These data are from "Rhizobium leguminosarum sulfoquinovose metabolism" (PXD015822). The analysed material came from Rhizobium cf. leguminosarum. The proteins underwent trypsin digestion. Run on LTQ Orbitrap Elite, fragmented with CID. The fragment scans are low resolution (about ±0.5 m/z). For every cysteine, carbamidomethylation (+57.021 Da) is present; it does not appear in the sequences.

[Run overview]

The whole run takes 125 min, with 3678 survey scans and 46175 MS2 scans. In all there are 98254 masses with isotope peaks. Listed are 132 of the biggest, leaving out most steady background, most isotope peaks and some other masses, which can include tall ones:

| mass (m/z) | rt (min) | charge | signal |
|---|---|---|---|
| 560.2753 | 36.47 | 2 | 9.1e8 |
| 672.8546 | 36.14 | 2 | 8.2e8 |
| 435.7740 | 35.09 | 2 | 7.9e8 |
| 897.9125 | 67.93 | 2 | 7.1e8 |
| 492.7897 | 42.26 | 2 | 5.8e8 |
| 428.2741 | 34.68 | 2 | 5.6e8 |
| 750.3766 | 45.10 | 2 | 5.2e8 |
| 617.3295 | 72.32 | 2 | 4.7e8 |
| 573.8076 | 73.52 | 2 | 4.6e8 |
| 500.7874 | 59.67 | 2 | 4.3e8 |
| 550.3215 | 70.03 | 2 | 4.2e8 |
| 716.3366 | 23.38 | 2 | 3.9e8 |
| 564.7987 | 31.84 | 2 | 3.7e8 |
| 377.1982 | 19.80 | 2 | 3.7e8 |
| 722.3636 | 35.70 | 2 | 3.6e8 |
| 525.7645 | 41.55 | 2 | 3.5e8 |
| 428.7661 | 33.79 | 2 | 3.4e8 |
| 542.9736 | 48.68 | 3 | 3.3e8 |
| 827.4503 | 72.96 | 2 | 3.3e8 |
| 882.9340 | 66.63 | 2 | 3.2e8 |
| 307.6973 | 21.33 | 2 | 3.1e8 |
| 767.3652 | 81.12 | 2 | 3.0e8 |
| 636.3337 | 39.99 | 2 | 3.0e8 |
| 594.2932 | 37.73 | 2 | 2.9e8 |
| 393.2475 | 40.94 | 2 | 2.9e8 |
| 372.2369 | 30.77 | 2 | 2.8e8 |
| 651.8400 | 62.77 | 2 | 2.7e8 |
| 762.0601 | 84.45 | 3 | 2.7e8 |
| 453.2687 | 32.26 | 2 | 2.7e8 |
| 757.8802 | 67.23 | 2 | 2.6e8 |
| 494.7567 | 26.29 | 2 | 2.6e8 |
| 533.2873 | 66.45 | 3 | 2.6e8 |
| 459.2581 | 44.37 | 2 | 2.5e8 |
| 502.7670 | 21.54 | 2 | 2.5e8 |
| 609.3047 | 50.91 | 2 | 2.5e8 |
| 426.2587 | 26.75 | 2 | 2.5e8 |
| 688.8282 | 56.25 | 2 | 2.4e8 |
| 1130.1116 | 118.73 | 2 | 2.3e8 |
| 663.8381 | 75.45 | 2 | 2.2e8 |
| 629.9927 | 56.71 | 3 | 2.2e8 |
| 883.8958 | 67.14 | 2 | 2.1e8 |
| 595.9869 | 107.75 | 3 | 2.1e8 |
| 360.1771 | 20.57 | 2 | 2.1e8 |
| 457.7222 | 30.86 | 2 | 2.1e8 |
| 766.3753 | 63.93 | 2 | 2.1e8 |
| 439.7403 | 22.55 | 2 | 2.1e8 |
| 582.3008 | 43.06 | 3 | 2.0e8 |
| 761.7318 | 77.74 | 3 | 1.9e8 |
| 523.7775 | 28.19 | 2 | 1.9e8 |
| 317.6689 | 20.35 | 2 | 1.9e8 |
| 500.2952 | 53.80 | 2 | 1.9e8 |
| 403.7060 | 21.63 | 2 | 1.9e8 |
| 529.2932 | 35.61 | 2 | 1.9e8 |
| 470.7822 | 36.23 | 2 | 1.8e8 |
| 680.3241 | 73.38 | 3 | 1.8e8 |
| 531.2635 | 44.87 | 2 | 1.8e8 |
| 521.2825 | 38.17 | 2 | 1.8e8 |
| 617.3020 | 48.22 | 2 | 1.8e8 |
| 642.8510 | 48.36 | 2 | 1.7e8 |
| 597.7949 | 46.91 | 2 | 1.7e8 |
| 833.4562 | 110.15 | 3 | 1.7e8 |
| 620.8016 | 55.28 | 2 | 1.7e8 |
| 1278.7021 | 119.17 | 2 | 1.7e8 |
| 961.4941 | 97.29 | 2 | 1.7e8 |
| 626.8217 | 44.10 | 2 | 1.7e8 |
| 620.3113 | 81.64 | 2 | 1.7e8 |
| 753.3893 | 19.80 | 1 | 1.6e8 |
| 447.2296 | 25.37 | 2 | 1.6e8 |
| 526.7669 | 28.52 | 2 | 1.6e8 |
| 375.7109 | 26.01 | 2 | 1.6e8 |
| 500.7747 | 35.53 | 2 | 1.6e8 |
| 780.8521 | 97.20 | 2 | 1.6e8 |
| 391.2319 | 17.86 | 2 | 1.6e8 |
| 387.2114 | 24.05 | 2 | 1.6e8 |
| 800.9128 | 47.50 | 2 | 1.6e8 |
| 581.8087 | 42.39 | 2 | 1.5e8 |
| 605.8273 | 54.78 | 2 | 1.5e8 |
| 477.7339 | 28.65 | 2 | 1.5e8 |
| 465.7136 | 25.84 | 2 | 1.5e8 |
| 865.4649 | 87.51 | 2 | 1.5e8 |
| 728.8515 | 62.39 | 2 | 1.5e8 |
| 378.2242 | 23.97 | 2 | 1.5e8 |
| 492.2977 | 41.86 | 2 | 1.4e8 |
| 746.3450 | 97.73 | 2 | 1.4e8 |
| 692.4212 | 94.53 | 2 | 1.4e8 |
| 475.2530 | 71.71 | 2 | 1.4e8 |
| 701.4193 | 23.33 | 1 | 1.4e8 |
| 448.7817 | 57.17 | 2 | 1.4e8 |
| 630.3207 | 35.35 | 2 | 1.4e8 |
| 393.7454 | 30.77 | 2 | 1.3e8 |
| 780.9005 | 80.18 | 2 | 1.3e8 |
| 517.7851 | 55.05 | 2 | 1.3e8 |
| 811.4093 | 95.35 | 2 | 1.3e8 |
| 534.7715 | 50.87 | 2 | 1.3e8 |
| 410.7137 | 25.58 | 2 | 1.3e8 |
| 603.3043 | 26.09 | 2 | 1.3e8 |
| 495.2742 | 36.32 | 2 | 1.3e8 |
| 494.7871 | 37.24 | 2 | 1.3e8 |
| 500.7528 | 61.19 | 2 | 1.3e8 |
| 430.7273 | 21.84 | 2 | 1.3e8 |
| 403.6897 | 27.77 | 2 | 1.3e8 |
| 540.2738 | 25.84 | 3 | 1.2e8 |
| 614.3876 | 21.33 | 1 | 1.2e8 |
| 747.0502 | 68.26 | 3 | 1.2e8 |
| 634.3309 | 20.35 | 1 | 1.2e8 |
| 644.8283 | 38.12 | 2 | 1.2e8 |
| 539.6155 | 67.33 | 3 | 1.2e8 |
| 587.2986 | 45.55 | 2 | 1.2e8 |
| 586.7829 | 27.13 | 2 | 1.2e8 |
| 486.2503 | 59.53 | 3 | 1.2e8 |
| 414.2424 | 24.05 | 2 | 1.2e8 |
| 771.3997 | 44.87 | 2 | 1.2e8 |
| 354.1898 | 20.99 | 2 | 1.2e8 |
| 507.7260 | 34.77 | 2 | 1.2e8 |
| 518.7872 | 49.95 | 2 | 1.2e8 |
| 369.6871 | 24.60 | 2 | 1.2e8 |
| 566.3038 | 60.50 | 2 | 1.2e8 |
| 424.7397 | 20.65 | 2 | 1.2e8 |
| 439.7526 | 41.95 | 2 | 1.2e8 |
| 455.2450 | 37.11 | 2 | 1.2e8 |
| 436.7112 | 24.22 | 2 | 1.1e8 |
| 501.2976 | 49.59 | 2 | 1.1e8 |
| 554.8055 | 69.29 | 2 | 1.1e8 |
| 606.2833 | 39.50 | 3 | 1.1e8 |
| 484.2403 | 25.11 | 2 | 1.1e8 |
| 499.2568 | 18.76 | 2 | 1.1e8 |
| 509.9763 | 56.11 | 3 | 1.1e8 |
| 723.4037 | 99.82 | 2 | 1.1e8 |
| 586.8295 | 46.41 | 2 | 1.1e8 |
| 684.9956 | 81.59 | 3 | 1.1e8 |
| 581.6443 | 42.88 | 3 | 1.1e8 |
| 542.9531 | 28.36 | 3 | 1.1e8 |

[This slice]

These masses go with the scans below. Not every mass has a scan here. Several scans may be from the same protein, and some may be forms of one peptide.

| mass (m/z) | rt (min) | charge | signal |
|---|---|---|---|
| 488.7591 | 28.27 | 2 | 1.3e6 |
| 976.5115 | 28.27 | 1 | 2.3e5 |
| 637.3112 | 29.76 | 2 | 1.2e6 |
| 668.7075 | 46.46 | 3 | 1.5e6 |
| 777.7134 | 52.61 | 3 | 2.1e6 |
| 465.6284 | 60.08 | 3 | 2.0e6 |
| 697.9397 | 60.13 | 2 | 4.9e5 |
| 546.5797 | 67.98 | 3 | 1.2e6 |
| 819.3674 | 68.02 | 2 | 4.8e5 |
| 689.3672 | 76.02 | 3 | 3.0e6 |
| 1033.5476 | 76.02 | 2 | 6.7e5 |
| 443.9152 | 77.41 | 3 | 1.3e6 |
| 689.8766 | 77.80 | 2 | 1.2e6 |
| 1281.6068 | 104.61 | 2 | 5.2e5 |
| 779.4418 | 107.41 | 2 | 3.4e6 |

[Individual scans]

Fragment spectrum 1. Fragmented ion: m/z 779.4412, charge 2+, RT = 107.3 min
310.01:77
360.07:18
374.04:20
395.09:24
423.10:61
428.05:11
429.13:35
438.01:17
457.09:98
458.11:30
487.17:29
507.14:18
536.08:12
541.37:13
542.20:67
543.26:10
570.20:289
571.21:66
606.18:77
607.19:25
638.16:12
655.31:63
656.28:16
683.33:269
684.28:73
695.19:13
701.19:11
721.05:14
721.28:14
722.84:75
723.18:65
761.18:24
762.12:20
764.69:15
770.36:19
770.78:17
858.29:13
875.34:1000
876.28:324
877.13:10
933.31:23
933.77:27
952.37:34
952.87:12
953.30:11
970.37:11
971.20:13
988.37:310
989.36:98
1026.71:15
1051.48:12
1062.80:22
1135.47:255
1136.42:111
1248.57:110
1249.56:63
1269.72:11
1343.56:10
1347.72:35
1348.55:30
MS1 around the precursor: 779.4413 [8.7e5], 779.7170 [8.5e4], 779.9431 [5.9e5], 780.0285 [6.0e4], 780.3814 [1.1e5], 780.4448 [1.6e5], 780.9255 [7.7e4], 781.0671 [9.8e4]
Peak identities: 310.01 is b3, 360.07 is y3, 395.09 is a4, 423.10 is b4, 429.13 is y8-H2O++, 507.14 is y4, 542.20 is a5, 570.20 is b5, 571.21 is b5 13C, 606.18 is y5, 607.19 is y5 13C, 655.31 is a6, 683.33 is b6, 684.28 is b6 13C, 722.84 is y13++, 761.18 is y7-NH3, 875.34 is y8, 876.28 is y8 13C, 952.37 is b9, 988.37 is y9, 989.36 is y9 13C, 1051.48 is b10, 1135.47 is y10, 1136.42 is y10 13C, 1248.57 is y11, 1249.56 is y11 13C, 1347.72 is y12, 1348.55 is y12 13C
Candidates:
- IPVLFLPGDVFANR [98%]
Protein: 3D-(3,5/4)-trihydroxycyclohexane-1,2-dione acylhydrolase (Decyclizing) (iolD, A0A7Y2R3K6, Rhizobium laguerreae)

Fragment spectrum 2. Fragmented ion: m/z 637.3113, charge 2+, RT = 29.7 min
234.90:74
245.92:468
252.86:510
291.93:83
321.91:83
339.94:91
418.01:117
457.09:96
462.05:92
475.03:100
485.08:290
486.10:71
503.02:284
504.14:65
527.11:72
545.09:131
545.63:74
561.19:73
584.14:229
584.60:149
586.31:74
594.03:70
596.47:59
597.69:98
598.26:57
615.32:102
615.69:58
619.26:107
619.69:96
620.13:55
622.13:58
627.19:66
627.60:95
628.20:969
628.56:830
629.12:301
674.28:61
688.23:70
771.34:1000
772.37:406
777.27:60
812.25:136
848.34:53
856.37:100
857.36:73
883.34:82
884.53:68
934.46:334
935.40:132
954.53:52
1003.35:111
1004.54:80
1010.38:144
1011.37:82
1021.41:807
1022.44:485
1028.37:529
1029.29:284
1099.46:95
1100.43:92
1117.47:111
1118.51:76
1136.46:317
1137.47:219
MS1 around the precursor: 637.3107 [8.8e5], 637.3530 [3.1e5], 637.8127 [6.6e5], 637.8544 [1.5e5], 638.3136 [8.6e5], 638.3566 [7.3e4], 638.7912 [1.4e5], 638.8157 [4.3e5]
Peak identities: 234.90 is b2-H2O, 245.92 is y2, 252.86 is b2, 321.91 is b3-H2O, 339.94 is b3, 457.09 is b8++, 462.05 is y4, 475.03 is a4, 485.08 is b4-H2O, 503.02 is b4, 504.14 is b4 13C, 561.19 is y5, 628.20 is parent-H2O++, 674.28 is y6, 771.34 is y7, 772.37 is y7 13C, 812.25 is b7, 934.46 is y8, 935.40 is y8 13C, 1010.38 is b9-H2O, 1011.37 is b9-H2O 13C, 1021.41 is y9, 1022.44 is y9 13C, 1028.37 is b9, 1029.29 is b9 13C, 1099.46 is b10, 1136.46 is y10, 1137.47 is y10 13C
Candidates:
- HDSYPLVTDAR [99%]
Protein: 3D-(3,5/4)-trihydroxycyclohexane-1,2-dione acylhydrolase (Decyclizing) (iolD, A0A7Y2R3K6, Rhizobium laguerreae)

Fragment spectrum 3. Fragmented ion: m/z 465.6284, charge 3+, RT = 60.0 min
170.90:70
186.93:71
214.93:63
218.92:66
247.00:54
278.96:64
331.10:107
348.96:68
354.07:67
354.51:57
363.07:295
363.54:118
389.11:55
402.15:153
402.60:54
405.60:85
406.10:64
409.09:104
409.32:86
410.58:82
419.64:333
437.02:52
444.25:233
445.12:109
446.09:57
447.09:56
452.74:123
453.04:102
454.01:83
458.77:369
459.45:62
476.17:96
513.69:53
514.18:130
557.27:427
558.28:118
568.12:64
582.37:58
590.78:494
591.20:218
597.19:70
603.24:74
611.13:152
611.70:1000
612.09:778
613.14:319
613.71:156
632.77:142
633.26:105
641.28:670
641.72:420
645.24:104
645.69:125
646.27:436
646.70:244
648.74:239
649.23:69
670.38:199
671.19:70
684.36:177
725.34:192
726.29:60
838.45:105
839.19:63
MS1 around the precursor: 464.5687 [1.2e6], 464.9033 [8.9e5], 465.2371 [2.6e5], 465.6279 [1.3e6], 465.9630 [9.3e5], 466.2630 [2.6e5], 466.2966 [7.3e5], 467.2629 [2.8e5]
Peak identities: 214.93 is b2, 331.10 is y3, 363.07 is b6++, 419.64 is b7++, 444.25 is y4, 476.17 is b8++, 557.27 is y5, 558.28 is y5 13C, 590.78 is y10++, 597.19 is b5, 641.28 is y11++, 670.38 is y6, 671.19 is y6 13C, 725.34 is b6, 726.29 is b6 13C, 838.45 is b7
Candidates:
- ITRPEQIIIALK [99%]
Protein: 3D-(3,5/4)-trihydroxycyclohexane-1,2-dione acylhydrolase (Decyclizing) (iolD, A0A7Y2R3K6, Rhizobium laguerreae)

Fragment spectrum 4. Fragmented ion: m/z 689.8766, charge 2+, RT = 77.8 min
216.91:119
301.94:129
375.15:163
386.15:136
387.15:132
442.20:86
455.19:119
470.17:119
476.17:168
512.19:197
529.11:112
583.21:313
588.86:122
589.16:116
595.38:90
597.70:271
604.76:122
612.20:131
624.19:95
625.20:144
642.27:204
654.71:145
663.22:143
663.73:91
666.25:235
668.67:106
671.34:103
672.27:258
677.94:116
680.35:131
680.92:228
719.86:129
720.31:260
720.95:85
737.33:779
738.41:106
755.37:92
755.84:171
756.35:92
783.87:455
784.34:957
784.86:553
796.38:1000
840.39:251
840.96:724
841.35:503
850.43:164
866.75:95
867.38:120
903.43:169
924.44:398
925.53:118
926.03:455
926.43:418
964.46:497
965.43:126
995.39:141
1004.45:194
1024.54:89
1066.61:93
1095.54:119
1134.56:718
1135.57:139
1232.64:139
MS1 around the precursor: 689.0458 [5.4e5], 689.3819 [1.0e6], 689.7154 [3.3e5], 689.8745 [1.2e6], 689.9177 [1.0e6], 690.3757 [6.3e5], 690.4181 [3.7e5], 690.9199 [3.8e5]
Peak identities: 512.19 is b5-NH3, 529.11 is b5, 595.38 is y5, 625.20 is b6-NH3, 642.27 is b6, 666.25 is y6, 680.92 is parent-H2O++, 720.31 is y7-NH3, 737.33 is y7, 738.41 is y7 13C, 784.34 is b8, 850.43 is y8, 964.46 is y9, 965.43 is y9 13C, 1134.56 is y11, 1135.57 is y11 13C, 1232.64 is b12
Candidates:
- MIGLNIAAYDAVK [60%]
- MIGINIAAYDAVK [30%]
Protein: 3D-(3,5/4)-trihydroxycyclohexane-1,2-dione acylhydrolase (Decyclizing) (iolD, A0A7Y2R3K6, Rhizobium laguerreae)

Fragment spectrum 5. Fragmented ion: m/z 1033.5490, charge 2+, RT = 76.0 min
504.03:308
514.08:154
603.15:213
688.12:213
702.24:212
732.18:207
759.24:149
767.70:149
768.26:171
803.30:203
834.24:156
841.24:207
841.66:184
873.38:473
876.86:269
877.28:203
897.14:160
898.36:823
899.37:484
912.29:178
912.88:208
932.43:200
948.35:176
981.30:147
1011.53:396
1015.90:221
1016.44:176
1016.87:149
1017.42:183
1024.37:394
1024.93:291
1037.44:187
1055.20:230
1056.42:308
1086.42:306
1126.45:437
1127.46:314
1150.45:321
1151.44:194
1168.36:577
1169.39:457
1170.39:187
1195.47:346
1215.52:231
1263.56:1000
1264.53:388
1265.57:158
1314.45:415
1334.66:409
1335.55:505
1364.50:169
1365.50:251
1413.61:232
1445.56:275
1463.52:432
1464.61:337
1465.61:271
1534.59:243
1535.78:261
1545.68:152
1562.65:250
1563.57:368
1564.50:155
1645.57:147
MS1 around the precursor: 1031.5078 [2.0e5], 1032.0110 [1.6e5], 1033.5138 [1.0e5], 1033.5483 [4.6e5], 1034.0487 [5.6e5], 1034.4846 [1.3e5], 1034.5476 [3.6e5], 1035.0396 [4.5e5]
Peak identities: 504.03 is y5, 514.08 is b5-H2O, 603.15 is b6 or y6, 702.24 is y7, 732.18 is b7, 767.70 is y15++, 803.30 is b8, 841.24 is y16++, 876.86 is y17++, 898.36 is y9, 899.37 is y9 13C, 912.29 is a9 or y18++, 1011.53 is y10, 1024.37 is parent-H2O++, 1037.44 is b10-H2O, 1055.20 is b10, 1126.45 is y11, 1127.46 is y11 13C, 1150.45 is b11-H2O, 1151.44 is b11-H2O 13C, 1168.36 is b11, 1169.39 is b11 13C, 1263.56 is y12, 1264.53 is y12 13C, 1334.66 is y13, 1364.50 is b13, 1445.56 is b14-H2O or y14-H2O, 1463.52 is y14, 1464.61 is y14 13C, 1534.59 is y15, 1535.78 is y15 13C, 1562.65 is b15, 1645.57 is b16-H2O
Candidates:
- ELAAFAEAHDLPVVVTQAGK [99%]
Protein: 3D-(3,5/4)-trihydroxycyclohexane-1,2-dione acylhydrolase (Decyclizing) (iolD, A0A7Y2R3K6, Rhizobium laguerreae)

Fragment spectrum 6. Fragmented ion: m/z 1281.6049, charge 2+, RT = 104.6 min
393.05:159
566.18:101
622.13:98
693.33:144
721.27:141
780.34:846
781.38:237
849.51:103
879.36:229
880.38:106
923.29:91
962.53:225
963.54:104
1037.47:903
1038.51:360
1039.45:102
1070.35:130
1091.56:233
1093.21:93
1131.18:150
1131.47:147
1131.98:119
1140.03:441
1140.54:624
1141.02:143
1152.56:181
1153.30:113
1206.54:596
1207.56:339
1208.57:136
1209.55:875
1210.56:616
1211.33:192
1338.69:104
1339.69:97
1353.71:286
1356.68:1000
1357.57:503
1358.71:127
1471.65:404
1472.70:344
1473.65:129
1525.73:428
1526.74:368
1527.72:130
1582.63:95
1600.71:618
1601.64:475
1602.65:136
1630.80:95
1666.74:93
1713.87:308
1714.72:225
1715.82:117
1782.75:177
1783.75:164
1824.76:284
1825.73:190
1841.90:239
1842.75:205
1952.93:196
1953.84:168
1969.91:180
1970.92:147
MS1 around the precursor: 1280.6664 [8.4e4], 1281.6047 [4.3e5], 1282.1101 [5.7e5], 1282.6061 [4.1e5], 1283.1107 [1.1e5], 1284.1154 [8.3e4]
Peak identities: 693.33 is y6, 721.27 is b7, 780.34 is y7, 781.38 is y7 13C, 849.51 is b8, 879.36 is y8, 880.38 is y8 13C, 962.53 is b9, 963.54 is b9 13C, 1037.47 is y10, 1038.51 is y10 13C, 1091.56 is b10, 1131.18 is y21-H2O++, 1140.54 is y21++, 1152.56 is y11, 1206.54 is b11, 1207.56 is b11 13C, 1209.55 is y12, 1210.56 is y12 13C, 1338.69 is y13-H2O, 1339.69 is y13-H2O 13C, 1353.71 is b12, 1356.68 is y13, 1357.57 is y13 13C, 1471.65 is y14, 1472.70 is y14 13C, 1525.73 is b14, 1526.74 is b14 13C, 1582.63 is b15 or y15-H2O, 1600.71 is y15, 1601.64 is y15 13C, 1666.74 is b16-NH3, 1713.87 is y16, 1714.72 is y16 13C, 1782.75 is b17, 1783.75 is b17 13C, 1824.76 is y17-NH3, 1825.73 is y17-NH3 13C, 1841.90 is y17, 1842.75 is y17 13C, 1952.93 is y18-NH3, 1953.84 is y18-NH3 13C, 1969.91 is y18, 1970.92 is y18 13C
Candidates:
- APDPVLQQIEDFGDGTVSANDAFR [99%]
Protein: 3D-(3,5/4)-trihydroxycyclohexane-1,2-dione acylhydrolase (Decyclizing) (iolD, A0A7Y2R3K6, Rhizobium laguerreae)

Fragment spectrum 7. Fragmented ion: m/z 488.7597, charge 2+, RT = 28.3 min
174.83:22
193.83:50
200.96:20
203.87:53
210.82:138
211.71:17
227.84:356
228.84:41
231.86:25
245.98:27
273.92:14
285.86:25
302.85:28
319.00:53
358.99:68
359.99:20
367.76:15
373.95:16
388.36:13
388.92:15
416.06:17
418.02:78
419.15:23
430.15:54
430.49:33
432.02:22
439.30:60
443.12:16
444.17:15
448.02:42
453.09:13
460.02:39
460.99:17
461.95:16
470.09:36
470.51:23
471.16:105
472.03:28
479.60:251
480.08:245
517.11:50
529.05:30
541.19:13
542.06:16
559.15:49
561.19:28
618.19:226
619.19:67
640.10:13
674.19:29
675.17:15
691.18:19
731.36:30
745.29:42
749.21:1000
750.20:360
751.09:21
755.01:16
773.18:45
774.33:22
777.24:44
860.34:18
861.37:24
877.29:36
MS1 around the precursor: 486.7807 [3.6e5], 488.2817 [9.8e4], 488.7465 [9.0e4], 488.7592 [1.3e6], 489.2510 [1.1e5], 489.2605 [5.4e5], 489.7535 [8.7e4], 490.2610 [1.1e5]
Peak identities: 203.87 is y2, 210.82 is b2-NH3, 227.84 is b2, 319.00 is y3, 358.99 is b3, 359.99 is b3 13C, 418.02 is y4, 419.15 is y4 13C, 432.02 is a4, 460.02 is b4, 479.60 is parent-H2O++, 517.11 is y5, 559.15 is b5, 618.19 is y6, 619.19 is y6 13C, 749.21 is y7, 750.20 is y7 13C, 773.18 is b7, 774.33 is b7 13C, 877.29 is y8
Candidates:
- VQMTVVDGK [99%]
Protein: 3D-(3,5/4)-trihydroxycyclohexane-1,2-dione acylhydrolase (Decyclizing) (iolD, A0A7Y2R3K6, Rhizobium laguerreae)

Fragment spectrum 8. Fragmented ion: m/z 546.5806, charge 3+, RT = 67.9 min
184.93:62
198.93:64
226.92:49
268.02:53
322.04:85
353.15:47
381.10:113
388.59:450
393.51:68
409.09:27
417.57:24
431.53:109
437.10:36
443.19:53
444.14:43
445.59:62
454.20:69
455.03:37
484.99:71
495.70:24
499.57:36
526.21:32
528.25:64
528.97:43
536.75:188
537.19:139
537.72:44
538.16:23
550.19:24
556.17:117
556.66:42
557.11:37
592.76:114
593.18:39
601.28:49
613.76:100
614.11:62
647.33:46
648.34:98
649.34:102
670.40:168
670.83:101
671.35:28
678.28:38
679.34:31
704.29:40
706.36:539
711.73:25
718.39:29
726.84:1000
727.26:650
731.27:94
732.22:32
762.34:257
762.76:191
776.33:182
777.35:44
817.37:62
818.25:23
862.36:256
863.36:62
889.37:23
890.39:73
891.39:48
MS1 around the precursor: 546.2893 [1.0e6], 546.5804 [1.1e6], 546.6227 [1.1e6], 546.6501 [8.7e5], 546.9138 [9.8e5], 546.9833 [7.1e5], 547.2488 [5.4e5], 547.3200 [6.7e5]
Peak identities: 322.04 is y2, 388.59 is y6++, 431.53 is b7++, 437.10 is y3, 454.20 is y7++, 550.19 is y4, 601.28 is b10++, 718.39 is y11++, 731.27 is b6, 762.34 is y12++, 776.33 is y6, 777.35 is y6 13C, 862.36 is b7, 863.36 is b7 13C
Candidates:
- DSYHEVMPEIDFR [99%]
Protein: a variant or close relative of 3D-(3,5/4)-trihydroxycyclohexane-1,2-dione acylhydrolase (Decyclizing) (iolD, A0A7Y2R3K6, Rhizobium laguerreae)

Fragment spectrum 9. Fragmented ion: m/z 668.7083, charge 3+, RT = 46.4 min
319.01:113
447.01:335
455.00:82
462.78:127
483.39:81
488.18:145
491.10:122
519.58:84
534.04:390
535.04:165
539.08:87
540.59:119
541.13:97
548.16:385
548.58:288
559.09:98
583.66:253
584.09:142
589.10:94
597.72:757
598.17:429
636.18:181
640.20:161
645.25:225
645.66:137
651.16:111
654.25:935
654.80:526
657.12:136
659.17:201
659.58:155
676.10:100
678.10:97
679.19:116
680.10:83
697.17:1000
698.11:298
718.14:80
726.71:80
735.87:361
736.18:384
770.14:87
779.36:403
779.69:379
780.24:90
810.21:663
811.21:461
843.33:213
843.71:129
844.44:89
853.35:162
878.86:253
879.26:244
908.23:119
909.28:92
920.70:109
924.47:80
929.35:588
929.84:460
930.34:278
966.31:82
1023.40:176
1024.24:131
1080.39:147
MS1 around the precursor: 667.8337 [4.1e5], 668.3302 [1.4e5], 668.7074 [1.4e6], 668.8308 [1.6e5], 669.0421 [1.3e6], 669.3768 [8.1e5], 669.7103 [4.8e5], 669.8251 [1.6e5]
Peak identities: 319.01 is y3, 447.01 is y4, 462.78 is b9++, 491.10 is b10++, 519.58 is b11++, 534.04 is y5, 535.04 is y5 13C, 540.59 is y11++, 548.16 is b12++, 597.72 is b13++, 654.25 is b14++, 679.19 is y6-H2O, 697.17 is y6, 698.11 is y6 13C, 735.87 is b15++, 779.36 is b16++, 810.21 is y7, 843.33 is b17++, 853.35 is b8, 878.86 is b18++, 908.23 is y18++, 924.47 is b9, 929.35 is b19++, 966.31 is y9, 1023.40 is y10, 1024.24 is y10 13C, 1080.39 is y11
Candidates:
- TSQKPVIVAGGGVLYSQATK [99%]
Protein: 3D-(3,5/4)-trihydroxycyclohexane-1,2-dione acylhydrolase (Decyclizing) (iolD, A0A7Y2R3K6, Rhizobium laguerreae)

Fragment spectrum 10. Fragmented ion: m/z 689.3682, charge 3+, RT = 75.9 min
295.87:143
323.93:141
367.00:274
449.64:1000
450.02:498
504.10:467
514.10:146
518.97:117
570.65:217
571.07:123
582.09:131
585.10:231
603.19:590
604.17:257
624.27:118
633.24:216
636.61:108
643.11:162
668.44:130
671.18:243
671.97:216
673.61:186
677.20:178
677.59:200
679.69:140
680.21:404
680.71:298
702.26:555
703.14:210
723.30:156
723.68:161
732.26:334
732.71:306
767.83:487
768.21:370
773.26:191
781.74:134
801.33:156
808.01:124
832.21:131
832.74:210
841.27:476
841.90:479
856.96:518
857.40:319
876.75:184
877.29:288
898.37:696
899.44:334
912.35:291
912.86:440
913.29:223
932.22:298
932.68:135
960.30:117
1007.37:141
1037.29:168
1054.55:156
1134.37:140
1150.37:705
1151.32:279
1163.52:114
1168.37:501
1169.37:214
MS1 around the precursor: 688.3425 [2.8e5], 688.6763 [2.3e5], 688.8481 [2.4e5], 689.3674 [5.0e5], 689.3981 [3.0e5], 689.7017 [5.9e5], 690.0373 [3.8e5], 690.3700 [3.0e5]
The same neutral mass as scan 5, in a different charge state and at about the same time. Shared peaks include scan 5's b11, y5, y7, y9, y15++ and y17++.
Peak identities: 449.64 is y9++, 504.10 is y5, 514.10 is b5-H2O, 603.19 is y6 or b6, 633.24 is b12++, 702.26 is y7, 703.14 is y7 13C, 723.30 is b14-H2O++ or y14-H2O++, 732.71 is y14++ or b14++, 767.83 is y15++, 781.74 is b15++, 801.33 is y8, 832.21 is b16++ or y16-H2O++, 841.90 is y16++, 877.29 is y17++, 898.37 is y9, 899.44 is y9 13C, 912.86 is y18++, 1037.29 is b10-H2O, 1168.37 is b11, 1169.37 is b11 13C
Candidates:
- ELAAFAEAHDLPVVVTQAGK [99%]
Protein: 3D-(3,5/4)-trihydroxycyclohexane-1,2-dione acylhydrolase (Decyclizing) (iolD, A0A7Y2R3K6, Rhizobium laguerreae)

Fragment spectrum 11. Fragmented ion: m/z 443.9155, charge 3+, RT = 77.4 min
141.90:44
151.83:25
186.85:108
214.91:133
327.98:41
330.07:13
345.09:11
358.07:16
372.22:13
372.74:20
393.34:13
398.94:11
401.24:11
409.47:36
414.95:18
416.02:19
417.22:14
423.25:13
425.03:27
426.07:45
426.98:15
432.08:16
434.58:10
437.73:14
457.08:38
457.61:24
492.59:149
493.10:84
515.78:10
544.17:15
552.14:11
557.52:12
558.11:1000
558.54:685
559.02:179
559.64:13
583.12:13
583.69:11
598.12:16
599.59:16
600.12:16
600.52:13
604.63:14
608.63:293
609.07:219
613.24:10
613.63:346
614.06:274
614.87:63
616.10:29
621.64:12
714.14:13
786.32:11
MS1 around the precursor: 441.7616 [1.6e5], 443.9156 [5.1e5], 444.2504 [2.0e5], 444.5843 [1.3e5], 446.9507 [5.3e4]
Peak identities: 186.85 is a2, 214.91 is b2, 327.98 is b3-H2O, 372.74 is y10+++, 457.08 is y8++, 492.59 is y9++, 558.11 is y10++, 608.63 is y11++
Candidates:
- LTMAQAVAHFLK [99%]
Protein: 3D-(3,5/4)-trihydroxycyclohexane-1,2-dione acylhydrolase (Decyclizing) (iolD, A0A7Y2R3K6, Rhizobium laguerreae)

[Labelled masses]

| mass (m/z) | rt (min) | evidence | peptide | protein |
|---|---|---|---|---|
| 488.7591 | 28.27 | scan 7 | VQMTVVDGK | iolD |
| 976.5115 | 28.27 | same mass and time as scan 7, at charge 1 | VQMTVVDGK | iolD |
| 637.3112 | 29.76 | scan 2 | HDSYPLVTDAR | iolD |
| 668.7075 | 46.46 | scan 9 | TSQKPVIVAGGGVLYSQATK | iolD |
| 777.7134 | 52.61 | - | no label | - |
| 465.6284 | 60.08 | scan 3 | ITRPEQIIIALK | iolD |
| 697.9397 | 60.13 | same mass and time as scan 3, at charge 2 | ITRPEQIIIALK | iolD |
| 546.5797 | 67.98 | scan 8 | DSYHEVMPEIDFR | a variant or close relative of iolD |
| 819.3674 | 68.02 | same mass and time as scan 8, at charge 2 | DSYHEVMPEIDFR | a variant or close relative of iolD |
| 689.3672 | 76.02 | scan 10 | ELAAFAEAHDLPVVVTQAGK | iolD |
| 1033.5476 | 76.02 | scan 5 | ELAAFAEAHDLPVVVTQAGK | iolD |
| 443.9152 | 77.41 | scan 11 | LTMAQAVAHFLK | iolD |
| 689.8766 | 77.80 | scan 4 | MIGLNIAAYDAVK (I or L uncertain) | iolD |
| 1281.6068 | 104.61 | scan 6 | APDPVLQQIEDFGDGTVSANDAFR | iolD |
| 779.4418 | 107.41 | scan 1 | IPVLFLPGDVFANR | iolD |

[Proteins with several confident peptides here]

- Scans 1, 2, 3, 4, 5, 6, 7, 8, 9, 10 and 11: 10 peptides of 3D-(3,5/4)-trihydroxycyclohexane-1,2-dione acylhydrolase (Decyclizing) (iolD, A0A7Y2R3K6, Rhizobium laguerreae) or of its close relatives.